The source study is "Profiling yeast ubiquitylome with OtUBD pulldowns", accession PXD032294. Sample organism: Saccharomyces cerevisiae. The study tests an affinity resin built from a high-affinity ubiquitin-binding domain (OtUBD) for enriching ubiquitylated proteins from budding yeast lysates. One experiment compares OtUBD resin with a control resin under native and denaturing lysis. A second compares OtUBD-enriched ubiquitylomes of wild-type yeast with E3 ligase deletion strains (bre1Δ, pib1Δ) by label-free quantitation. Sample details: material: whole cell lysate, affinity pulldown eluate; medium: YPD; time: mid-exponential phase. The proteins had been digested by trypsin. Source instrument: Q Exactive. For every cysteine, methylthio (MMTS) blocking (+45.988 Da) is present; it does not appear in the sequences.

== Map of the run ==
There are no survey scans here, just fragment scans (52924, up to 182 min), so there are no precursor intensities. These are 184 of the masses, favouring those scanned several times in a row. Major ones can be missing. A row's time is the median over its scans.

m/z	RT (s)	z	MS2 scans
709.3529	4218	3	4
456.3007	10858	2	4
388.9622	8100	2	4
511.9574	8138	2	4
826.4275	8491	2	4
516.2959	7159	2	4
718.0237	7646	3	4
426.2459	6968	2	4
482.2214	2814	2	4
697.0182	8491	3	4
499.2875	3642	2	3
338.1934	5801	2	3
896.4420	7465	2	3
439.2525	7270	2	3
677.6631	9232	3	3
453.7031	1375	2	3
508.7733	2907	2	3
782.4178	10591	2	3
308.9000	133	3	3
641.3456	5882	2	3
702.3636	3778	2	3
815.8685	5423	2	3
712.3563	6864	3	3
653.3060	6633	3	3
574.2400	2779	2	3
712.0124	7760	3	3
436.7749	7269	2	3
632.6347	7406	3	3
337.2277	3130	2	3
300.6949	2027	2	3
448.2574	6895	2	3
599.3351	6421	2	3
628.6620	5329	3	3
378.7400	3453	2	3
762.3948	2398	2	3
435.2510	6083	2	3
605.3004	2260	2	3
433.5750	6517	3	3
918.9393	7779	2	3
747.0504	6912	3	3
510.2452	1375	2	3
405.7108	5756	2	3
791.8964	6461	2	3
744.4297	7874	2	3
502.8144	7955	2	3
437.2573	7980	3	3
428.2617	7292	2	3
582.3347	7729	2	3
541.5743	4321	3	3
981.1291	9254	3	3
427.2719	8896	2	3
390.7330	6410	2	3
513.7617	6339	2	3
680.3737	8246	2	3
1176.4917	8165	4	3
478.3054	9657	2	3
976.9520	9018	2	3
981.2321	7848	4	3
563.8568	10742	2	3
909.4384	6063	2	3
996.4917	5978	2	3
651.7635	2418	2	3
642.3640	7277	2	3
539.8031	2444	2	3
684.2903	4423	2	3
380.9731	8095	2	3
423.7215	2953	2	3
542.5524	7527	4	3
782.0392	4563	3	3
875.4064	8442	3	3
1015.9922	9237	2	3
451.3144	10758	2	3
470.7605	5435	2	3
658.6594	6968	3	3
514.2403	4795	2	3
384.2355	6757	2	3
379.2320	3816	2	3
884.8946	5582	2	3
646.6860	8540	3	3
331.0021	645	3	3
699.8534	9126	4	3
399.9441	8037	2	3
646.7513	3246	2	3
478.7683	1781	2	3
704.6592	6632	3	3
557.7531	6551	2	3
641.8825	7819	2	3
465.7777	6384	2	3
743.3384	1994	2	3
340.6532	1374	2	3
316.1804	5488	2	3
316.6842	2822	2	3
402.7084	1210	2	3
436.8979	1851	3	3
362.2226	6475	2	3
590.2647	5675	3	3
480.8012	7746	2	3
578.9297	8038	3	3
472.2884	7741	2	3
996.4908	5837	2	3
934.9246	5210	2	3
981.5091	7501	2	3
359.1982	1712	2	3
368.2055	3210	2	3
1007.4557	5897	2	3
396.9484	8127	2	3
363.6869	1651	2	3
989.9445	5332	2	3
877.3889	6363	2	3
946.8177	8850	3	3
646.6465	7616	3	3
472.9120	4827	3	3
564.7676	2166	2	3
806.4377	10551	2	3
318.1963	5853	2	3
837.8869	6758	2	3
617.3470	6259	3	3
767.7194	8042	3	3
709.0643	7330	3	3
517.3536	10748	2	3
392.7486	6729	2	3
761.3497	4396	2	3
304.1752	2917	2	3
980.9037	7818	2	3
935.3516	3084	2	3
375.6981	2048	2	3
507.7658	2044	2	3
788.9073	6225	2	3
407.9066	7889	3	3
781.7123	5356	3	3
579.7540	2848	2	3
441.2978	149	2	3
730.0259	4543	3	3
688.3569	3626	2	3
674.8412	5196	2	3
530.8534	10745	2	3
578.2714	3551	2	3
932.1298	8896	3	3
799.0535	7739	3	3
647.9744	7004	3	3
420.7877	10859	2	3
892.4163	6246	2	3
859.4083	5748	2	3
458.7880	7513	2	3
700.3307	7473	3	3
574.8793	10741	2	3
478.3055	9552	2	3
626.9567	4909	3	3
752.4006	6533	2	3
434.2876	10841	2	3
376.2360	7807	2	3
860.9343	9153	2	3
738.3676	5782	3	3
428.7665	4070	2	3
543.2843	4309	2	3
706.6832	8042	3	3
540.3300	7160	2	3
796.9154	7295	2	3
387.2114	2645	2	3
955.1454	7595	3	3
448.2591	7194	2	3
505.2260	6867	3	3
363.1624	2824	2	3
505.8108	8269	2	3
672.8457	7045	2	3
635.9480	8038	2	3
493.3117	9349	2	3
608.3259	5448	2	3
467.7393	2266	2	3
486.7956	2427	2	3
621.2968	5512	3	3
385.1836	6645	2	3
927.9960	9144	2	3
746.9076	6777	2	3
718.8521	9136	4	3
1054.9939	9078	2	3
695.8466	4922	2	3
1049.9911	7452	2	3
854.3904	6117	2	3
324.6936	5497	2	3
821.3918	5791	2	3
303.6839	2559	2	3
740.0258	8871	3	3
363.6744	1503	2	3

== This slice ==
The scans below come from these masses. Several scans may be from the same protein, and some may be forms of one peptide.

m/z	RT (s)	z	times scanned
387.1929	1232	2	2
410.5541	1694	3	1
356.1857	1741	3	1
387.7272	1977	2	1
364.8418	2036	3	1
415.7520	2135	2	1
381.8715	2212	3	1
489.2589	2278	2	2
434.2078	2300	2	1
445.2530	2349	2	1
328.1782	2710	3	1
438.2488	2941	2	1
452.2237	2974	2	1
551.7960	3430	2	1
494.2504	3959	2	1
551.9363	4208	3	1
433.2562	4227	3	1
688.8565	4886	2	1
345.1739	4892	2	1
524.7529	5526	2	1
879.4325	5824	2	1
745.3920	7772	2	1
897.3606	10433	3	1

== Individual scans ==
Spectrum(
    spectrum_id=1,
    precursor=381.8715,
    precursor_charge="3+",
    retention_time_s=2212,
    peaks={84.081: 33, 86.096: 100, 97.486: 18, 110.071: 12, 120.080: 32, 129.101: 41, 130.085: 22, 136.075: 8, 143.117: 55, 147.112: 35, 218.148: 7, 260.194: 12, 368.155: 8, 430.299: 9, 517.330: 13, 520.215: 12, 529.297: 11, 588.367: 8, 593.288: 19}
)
Fragment ions: 147.112 (y(1) +K), 260.194 (y(2) +I), 430.299 (y(4) +GI), 517.330 (y(5) +S), 588.367 (y(6) +A), 368.155 (b(3) +HTE), 129.101 (y(1)-H2O), 130.085 (y(1)-NH3), 84.081 (immonium K-NH3), 86.096 (immonium L/I), 110.071 (immonium H)
Putative peptide: HTESTASGIIK - 0.99
From: Actin cytoskeleton-regulatory complex protein SLA1 (SLA1, P32790)

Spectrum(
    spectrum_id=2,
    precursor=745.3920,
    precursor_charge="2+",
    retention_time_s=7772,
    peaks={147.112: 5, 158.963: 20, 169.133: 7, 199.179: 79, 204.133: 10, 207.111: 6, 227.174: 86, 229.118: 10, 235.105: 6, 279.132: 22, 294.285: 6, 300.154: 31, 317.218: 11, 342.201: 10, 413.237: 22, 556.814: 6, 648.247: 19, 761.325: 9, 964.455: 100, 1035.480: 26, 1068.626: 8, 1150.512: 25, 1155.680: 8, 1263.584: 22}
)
Fragment ions: 147.112 (y(1) +K), 204.133 (y(2) +G), 317.218 (y(3) +I), 964.455 (y(10)), 1035.480 (y(11) +A), 1150.512 (y(12) +D), 1263.584 (y(13) +L), 227.174 (b(2) +IL), 199.179 (a(2)), 229.118 (internal-LD), 300.154 (internal-LDA), 342.201 (internal-LLD), 413.237 (internal-LLDA)
Putative peptide: ILLDAPCSGTGVIGK - 0.99
From: 25S rRNA (cytosine(2870)-C(5))-methyltransferase (NOP2, P40991)

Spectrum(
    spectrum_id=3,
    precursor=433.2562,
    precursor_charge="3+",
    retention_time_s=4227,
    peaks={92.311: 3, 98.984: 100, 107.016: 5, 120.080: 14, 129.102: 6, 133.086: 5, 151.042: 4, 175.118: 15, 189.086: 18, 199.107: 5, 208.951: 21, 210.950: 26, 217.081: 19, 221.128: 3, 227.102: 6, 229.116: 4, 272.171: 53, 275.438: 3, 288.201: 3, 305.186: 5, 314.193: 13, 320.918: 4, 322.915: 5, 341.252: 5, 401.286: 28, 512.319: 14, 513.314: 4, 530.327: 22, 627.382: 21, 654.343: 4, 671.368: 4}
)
Fragment ions: 175.118 (y(1) +R), 288.201 (y(2) +L), 401.286 (y(3) +L), 530.327 (y(4) +E), 627.382 (y(5) +P), 314.193 (y(5)^2), 341.252 (b(3) +KLV), 671.368 (b(6) +ESN), 512.319 (y(4)-H2O), 305.186 (y(5)-H2O^2), 654.343 (b(6)-NH3)
Putative peptide: KLVESNPELLR - 0.90
From: Ribosome biogenesis protein RLP24 (RLP24, Q07915)

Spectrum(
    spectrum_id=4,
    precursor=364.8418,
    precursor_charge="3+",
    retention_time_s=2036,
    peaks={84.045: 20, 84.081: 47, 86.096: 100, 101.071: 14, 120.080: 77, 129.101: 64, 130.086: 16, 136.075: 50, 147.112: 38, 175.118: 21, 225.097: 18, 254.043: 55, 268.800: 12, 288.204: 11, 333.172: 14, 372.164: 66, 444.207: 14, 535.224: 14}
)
Fragment ions: 147.112 (y(1) +K), 333.172 (y(3) +GE), 225.097 (b(2) +SH), 372.164 (b(3) +F), 535.224 (b(4) +Y), 129.101 (y(1)-H2O), 130.086 (y(1)-NH3), 444.207 (y(4)-NH3), 84.045 (immonium E-H2O), 84.081 (immonium K-NH3), 101.071 (immonium Q), 120.080 (immonium F), 136.075 (immonium Y)
Putative peptide: SHFYPQGEK - 0.99
From: Repressible alkaline phosphatase (PHO8, P11491)

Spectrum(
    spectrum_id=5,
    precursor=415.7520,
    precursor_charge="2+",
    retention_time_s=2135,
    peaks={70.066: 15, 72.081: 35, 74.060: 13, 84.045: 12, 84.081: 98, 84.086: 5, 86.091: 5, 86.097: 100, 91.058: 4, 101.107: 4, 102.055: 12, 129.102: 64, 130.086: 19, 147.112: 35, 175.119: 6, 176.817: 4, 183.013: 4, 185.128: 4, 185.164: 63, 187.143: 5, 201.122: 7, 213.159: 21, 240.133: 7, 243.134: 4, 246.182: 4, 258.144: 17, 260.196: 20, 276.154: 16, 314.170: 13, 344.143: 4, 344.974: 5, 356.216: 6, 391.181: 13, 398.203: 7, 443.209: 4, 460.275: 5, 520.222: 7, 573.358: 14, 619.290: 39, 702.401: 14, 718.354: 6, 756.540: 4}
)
Fragment ions: 147.112 (y(1) +K), 260.196 (y(2) +L), 460.275 (y(4) +AE), 573.358 (y(5) +L), 702.401 (y(6) +E), 258.144 (b(2) +KE), 129.102 (y(1)-H2O), 130.086 (y(1)-NH3), 240.133 (b(2)-H2O), 101.107 (a(1)), 314.170 (internal-ELA), 443.209 (internal-ELAE), 84.045 (immonium E-H2O), 84.081 (immonium K-NH3), 86.097 (immonium L/I), 102.055 (immonium E)
Putative peptide: KELAELK - 0.99
From: Large ribosomal subunit protein uL29A (RPL35A, P0CX84)

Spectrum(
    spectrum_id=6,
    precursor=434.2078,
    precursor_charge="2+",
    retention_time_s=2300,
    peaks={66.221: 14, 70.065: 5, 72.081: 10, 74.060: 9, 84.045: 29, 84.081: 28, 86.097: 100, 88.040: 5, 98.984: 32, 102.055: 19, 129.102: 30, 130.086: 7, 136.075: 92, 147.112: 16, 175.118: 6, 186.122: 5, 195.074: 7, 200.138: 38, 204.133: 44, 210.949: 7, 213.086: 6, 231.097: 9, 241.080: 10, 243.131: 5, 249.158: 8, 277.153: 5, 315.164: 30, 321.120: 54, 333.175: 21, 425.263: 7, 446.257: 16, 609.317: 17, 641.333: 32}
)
Fragment ions: 147.112 (y(1) +K), 204.133 (y(2) +G), 333.175 (y(3) +E), 446.257 (y(4) +L), 609.317 (y(5) +Y), 129.102 (y(1)-H2O), 130.086 (y(1)-NH3), 186.122 (y(2)-H2O), 315.164 (y(3)-H2O), 241.080 (b(2)-H2O), 102.055 (a(1)), 231.097 (a(2)), 243.131 (internal-LE), 249.158 (internal-YL-CO), 277.153 (internal-YL), 84.045 (immonium E-H2O), 84.081 (immonium K-NH3), 86.097 (immonium L/I), 136.075 (immonium Y)
Putative peptide: EEYLEGK - 0.95
From: Histidine--tRNA ligase, mitochondrial (HTS1, P07263)

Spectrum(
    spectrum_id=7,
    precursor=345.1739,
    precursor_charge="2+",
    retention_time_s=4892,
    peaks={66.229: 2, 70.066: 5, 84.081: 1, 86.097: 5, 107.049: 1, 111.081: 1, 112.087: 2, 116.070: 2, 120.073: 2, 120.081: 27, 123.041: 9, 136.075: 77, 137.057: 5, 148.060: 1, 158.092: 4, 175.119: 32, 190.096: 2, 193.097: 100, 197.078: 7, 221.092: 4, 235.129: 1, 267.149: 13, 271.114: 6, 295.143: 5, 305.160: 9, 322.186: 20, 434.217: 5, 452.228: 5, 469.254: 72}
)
Fragment ions: -
Putative peptide: no peptide assigned

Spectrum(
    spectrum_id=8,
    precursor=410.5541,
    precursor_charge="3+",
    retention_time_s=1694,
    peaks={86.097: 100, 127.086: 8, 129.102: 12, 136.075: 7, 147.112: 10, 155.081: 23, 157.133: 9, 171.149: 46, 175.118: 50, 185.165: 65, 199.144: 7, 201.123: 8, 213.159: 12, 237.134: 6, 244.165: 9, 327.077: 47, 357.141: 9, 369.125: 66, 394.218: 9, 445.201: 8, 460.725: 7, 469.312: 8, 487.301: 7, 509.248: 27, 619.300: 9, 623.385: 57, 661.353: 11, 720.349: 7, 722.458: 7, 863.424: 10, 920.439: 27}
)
Fragment ions: 147.112 (y(1) +K), 244.165 (y(2) +P), 487.301 (y(4) +SR), 661.353 (y(6) +SS), 863.424 (y(8) +SD), 920.439 (y(9) +G), 460.725 (y(9)^2), 509.248 (y(10)^2 +P), 213.159 (b(2) +LV), 129.102 (y(1)-H2O), 185.165 (a(2)), 127.086 (internal-PG-CO), 155.081 (internal-PG), 357.141 (internal-PGSD), 86.097 (immonium L/I)
Putative peptide: LVPGSDSSSRPK - 0.99
From: Repressible alkaline phosphatase (PHO8, P11491)

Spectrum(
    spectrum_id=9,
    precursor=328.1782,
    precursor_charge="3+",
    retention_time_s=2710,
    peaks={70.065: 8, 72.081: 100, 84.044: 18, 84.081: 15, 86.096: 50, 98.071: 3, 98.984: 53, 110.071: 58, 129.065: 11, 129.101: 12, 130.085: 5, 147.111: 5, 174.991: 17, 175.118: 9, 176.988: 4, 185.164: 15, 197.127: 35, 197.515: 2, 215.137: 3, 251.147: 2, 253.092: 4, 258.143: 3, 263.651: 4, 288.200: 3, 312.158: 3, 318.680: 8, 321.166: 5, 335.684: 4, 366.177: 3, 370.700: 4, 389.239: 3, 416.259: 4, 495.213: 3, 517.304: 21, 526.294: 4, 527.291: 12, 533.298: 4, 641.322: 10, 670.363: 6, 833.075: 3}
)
Fragment ions: 147.111 (y(1) +K), 389.239 (y(3) +LE), 526.294 (y(4) +H), 263.651 (y(4)^2), 641.322 (y(5) +D), 321.166 (y(5)^2), 370.700 (y(6)^2 +V), 129.101 (y(1)-H2O), 130.085 (y(1)-NH3), 258.143 (y(2)-H2O), 312.158 (y(5)-H2O^2), 215.137 (a(2)), 251.147 (internal-HL), 253.092 (internal-DH), 366.177 (internal-DHL), 72.081 (immonium V), 84.044 (immonium E-H2O), 84.081 (immonium K-NH3), 86.096 (immonium L/I), 110.071 (immonium H)
Putative peptide: EIVDHLEK - 0.99
From: 2-oxoglutarate dehydrogenase, mitochondrial (KGD1, P20967)

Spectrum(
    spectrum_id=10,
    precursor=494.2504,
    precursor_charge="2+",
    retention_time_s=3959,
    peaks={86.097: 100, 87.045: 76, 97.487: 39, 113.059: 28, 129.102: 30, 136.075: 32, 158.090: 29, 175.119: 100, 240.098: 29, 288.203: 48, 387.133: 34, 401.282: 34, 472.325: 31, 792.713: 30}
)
Fragment ions: 175.119 (y(1) +R), 288.203 (y(2) +I), 401.282 (y(3) +L), 472.325 (y(4) +A), 240.098 (b(2) +[Gln->pyro-Glu]-QQ), 387.133 (b(3) +M[Oxidation]), 158.090 (y(1)-NH3), 86.097 (immonium L/I)
Putative peptide: [Gln->pyro-Glu]-QQM[Oxidation]EALIR - 0.99
From: Oxygen-dependent coproporphyrinogen-III oxidase (HEM13, P11353)

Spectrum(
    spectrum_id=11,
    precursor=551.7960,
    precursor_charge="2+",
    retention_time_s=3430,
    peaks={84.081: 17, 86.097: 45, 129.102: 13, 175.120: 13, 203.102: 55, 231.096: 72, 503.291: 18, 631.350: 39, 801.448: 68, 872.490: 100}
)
Fragment ions: 175.120 (y(1) +R), 503.291 (y(4) +SLQ), 631.350 (y(5) +Q), 801.448 (y(7) +GL), 872.490 (y(8) +A), 231.096 (b(2) +TE), 203.102 (a(2)), 86.097 (immonium L/I)
Putative peptide: TEAGLQSLQR - 0.99
From: Benzil reductase ((S)-benzoin forming) IRC24 (IRC24, P40580)

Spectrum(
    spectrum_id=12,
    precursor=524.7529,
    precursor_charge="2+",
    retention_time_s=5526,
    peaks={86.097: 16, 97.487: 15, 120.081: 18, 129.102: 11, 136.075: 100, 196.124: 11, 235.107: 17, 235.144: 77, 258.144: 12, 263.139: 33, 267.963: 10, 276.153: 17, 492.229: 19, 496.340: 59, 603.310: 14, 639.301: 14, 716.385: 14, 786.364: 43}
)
Fragment ions: 276.153 (y(2) +EK), 492.229 (y(4) +SE), 639.301 (y(5) +F), 786.364 (y(6) +F), 263.139 (b(2) +VY), 129.102 (y(1)-H2O), 258.144 (y(2)-H2O), 235.144 (a(2)), 235.107 (internal-FS), 120.081 (immonium F), 136.075 (immonium Y)
Putative peptide: VYFFSEEK - 0.99
From: tRNA(Thr) (cytosine(32)-N(3))-methyltransferase (ABP140, Q08641)

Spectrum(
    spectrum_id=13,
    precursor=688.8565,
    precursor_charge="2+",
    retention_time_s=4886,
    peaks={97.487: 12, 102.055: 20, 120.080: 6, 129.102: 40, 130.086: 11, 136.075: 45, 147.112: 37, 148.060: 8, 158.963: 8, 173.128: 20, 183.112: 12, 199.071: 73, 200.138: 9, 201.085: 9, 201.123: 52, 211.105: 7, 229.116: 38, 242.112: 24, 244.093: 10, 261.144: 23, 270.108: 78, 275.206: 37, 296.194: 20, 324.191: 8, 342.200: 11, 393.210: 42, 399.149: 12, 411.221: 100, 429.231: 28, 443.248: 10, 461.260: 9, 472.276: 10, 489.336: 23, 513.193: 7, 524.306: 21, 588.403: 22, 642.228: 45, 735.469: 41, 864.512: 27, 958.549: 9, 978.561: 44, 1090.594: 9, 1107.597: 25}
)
Fragment ions: -
Putative peptide: no reliable match

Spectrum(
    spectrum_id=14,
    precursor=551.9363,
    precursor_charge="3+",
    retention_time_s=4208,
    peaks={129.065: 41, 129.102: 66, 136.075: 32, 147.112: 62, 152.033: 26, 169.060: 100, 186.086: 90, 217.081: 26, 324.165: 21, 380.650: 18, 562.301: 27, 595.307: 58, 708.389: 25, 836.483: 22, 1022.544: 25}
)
Fragment ions: 147.112 (y(1) +K), 595.307 (y(5)), 708.389 (y(6) +I), 836.483 (y(7) +K), 1022.544 (y(9) +AD), 562.301 (y(10)^2 +T), 186.086 (b(2) +GQ), 129.102 (y(1)-H2O), 169.060 (b(2)-NH3), 217.081 (internal-SE), 136.075 (immonium Y)
Putative peptide: GQSEETADKIGEYVK - 0.99
From: Histidine--tRNA ligase, mitochondrial (HTS1, P07263)

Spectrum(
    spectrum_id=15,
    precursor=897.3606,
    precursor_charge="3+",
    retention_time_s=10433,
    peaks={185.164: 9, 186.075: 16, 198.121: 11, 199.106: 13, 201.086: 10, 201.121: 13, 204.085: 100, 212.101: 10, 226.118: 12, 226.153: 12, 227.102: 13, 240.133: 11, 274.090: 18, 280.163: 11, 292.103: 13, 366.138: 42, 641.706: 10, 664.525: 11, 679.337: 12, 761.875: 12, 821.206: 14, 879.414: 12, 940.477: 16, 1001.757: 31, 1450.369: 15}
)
Fragment ions: -
Putative peptide: no confident match

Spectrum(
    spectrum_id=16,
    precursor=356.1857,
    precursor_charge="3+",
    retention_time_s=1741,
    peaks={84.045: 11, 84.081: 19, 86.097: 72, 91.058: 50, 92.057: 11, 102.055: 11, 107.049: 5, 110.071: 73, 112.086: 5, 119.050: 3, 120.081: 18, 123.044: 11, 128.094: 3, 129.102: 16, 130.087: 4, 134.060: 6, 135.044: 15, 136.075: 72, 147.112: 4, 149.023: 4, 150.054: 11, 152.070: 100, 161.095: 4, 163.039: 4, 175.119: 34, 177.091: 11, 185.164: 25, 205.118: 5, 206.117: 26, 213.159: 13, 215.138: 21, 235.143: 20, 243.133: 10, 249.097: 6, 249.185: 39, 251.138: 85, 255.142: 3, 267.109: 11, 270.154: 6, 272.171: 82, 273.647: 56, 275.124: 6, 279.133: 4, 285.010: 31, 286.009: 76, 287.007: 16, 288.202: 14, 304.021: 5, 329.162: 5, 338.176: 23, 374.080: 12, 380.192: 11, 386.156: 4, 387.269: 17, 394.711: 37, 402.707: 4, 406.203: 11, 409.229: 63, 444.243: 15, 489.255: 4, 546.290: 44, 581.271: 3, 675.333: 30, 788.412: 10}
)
Fragment ions: -
Putative peptide: unassigned

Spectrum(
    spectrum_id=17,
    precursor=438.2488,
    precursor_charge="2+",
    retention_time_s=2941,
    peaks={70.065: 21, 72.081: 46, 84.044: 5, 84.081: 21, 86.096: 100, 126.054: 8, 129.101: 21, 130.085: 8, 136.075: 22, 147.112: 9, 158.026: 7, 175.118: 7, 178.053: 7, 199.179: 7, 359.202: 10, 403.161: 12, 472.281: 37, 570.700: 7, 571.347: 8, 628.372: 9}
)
Fragment ions: -
Putative peptide: no confident match

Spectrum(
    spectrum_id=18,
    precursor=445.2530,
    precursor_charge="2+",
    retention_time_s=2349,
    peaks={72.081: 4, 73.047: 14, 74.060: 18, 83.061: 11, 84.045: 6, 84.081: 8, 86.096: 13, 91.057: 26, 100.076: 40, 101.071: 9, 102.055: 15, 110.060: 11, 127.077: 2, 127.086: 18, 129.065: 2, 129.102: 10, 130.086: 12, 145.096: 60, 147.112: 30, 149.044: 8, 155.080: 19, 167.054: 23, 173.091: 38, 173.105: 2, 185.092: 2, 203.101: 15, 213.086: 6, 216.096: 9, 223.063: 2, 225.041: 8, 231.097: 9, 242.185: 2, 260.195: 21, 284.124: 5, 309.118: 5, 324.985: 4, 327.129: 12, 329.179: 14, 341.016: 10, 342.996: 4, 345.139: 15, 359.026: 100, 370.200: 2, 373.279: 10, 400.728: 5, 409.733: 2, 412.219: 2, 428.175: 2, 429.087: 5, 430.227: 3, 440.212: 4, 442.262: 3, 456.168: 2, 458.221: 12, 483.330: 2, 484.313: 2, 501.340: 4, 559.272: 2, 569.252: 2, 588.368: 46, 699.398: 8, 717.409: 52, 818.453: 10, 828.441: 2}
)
Fragment ions: 147.112 (y(1) +K), 260.195 (y(2) +I), 373.279 (y(3) +I), 501.340 (y(4) +Q), 588.368 (y(5) +S), 717.409 (y(6) +E), 818.453 (y(7) +T), 409.733 (y(7)^2), 173.091 (b(2) +AT), 129.102 (y(1)-H2O), 130.086 (y(1)-NH3), 242.185 (y(2)-H2O), 484.313 (y(4)-NH3), 699.398 (y(6)-H2O), 400.728 (y(7)-H2O^2), 155.080 (b(2)-H2O), 284.124 (b(3)-H2O), 145.096 (a(2)), 203.101 (internal-TE-CO), 213.086 (internal-TE-H2O), 216.096 (internal-SQ), 231.097 (internal-TE), 327.129 (internal-ESQ-H2O), 329.179 (internal-SQI), 345.139 (internal-ESQ), 442.262 (internal-SQII), 458.221 (internal-ESQI), 74.060 (immonium T), 84.045 (immonium E-H2O), 84.081 (immonium K-NH3), 86.096 (immonium L/I), 101.071 (immonium Q), 102.055 (immonium E)
Putative peptide: ATESQIIK - 0.99
From: Zuotin (ZUO1, P32527)

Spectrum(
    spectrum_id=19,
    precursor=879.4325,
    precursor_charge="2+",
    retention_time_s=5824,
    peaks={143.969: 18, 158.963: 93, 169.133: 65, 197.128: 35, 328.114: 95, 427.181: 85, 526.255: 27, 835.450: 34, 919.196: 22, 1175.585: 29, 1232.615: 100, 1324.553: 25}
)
Fragment ions: 835.450 (y(7)), 1175.585 (y(10) +PDQ), 1232.615 (y(11) +G), 328.114 (b(3) +DDP), 427.181 (b(4) +V), 526.255 (b(5) +V), 169.133 (internal-PV-CO), 197.128 (internal-PV)
Putative peptide: DDPVVGPDQPYSIVEK - 0.90
From: Medium-chain fatty acid ethyl ester synthase/esterase 2 (EHT1, P38295)

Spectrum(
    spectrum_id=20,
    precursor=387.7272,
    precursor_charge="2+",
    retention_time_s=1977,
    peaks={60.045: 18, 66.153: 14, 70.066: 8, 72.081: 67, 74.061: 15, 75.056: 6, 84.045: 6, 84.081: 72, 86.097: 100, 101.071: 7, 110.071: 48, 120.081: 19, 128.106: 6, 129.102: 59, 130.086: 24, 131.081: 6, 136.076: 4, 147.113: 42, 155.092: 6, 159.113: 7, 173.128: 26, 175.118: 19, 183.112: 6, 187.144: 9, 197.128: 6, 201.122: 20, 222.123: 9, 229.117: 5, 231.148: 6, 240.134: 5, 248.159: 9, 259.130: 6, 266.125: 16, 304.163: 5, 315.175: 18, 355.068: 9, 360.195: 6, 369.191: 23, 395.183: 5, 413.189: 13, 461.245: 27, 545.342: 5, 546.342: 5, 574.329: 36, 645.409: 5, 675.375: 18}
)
Fragment ions: 175.118 (y(1) +R), 360.195 (y(3) +GQ), 461.245 (y(4) +T), 574.329 (y(5) +L), 675.375 (y(6) +T), 201.122 (b(2) +VT), 222.123 (y(4)-H2O^2), 183.112 (b(2)-H2O), 173.128 (a(2)), 72.081 (immonium V), 74.061 (immonium T), 84.045 (immonium Q-NH3), 86.097 (immonium L/I), 101.071 (immonium Q)
Putative peptide: VTLTGQR - 0.98
From: Nucleolar protein NET1 (NET1, P47035)

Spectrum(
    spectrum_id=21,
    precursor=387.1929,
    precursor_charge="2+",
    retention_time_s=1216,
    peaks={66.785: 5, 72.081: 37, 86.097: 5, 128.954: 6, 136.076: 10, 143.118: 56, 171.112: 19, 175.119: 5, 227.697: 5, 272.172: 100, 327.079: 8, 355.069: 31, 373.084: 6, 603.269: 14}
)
Fragment ions: 175.119 (y(1) +R), 272.172 (y(2) +P), 603.269 (y(5) +SED), 171.112 (b(2) +AV), 143.118 (a(2)), 72.081 (immonium V)
Putative peptide: AVSEDPR - 0.95
From: Zuotin (ZUO1, P32527)

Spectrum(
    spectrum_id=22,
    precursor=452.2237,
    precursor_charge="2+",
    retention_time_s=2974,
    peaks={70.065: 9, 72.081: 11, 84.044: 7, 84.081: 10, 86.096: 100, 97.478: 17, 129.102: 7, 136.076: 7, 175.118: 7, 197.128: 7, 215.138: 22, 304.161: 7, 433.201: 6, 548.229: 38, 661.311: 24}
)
Fragment ions: 175.118 (y(1) +R), 304.161 (y(2) +E), 433.201 (y(3) +E), 548.229 (y(4) +D), 661.311 (y(5) +L), 215.138 (a(2)), 84.044 (immonium E-H2O), 86.096 (immonium L/I)
Putative peptide: ELLDEER - 0.50 or EILDEER - 0.50
I/L variants: identical fragment masses.
From: Actin cytoskeleton-regulatory complex protein SLA1 (SLA1, P32790) (or a close relative)

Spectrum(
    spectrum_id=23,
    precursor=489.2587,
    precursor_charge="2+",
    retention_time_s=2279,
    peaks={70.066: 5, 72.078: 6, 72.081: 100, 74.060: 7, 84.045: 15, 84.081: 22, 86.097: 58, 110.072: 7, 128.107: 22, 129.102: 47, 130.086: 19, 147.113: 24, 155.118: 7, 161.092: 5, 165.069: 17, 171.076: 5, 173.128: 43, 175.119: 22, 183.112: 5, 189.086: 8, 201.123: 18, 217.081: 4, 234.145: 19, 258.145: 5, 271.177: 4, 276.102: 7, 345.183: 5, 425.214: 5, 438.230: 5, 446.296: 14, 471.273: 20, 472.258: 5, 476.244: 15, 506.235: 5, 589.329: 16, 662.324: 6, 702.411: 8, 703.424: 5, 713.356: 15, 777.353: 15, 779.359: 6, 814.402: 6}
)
Fragment ions: 147.113 (y(1) +K), 476.244 (y(5)), 589.329 (y(6) +L), 702.411 (y(7) +L), 276.102 (b(2) +M[Oxidation]Q), 129.102 (y(1)-H2O), 130.086 (y(1)-NH3), 258.145 (y(2)-NH3), 84.045 (immonium Q-NH3), 84.081 (immonium K-NH3), 86.097 (immonium L/I)
Putative peptide: M[Oxidation]QLLSGGQK - 0.99
From: Protein GCN20 (GCN20, P43535)

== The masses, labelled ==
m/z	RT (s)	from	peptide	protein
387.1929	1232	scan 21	AVSEDPR	ZUO1
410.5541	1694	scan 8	LVPGSDSSSRPK	PHO8
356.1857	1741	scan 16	unknown	-
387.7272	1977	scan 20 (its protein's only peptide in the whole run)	VTLTGQR	NET1 (rests on one peptide)
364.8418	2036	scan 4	SHFYPQGEK	PHO8
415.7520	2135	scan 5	KELAELK	RPL35A
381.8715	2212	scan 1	HTESTASGIIK	SLA1
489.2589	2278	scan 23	M[Oxidation]QLLSGGQK	GCN20
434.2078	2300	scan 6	EEYLEGK	HTS1
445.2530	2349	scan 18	ATESQIIK	ZUO1
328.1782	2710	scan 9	EIVDHLEK	KGD1
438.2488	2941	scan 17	unknown	-
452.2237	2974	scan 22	ELLDEER (I or L uncertain)	SLA1 (or a close relative)
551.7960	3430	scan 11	TEAGLQSLQR	IRC24
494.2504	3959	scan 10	[Gln->pyro-Glu]-QQM[Oxidation]EALIR	HEM13
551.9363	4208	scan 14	GQSEETADKIGEYVK	HTS1
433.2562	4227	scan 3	KLVESNPELLR	RLP24
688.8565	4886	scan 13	unknown	-
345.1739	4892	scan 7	unknown	-
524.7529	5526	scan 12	VYFFSEEK	ABP140
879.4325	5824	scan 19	DDPVVGPDQPYSIVEK	EHT1
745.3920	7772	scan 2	ILLDAPCSGTGVIGK	NOP2
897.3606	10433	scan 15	unknown	-

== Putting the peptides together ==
- Scans 1 and 22: 2 peptides of Actin cytoskeleton-regulatory complex protein SLA1 (SLA1, P32790). These scans cover residues 418-428 and 606-612 of its 1244 residues. 1 of the peptides could also come from a close relative.
- Scans 4 and 8: 2 peptides of Repressible alkaline phosphatase (PHO8, P11491). These scans cover residues 13-24 and 216-224 of its 566 residues.
- Scans 6 and 14: 2 peptides of Histidine--tRNA ligase, mitochondrial (HTS1, P07263). These scans cover residues 257-271 and 491-497 of its 546 residues.
- Scans 18 and 21: 2 peptides of Zuotin (ZUO1, P32527). These scans cover residues 111-118 and 279-285 of its 433 residues.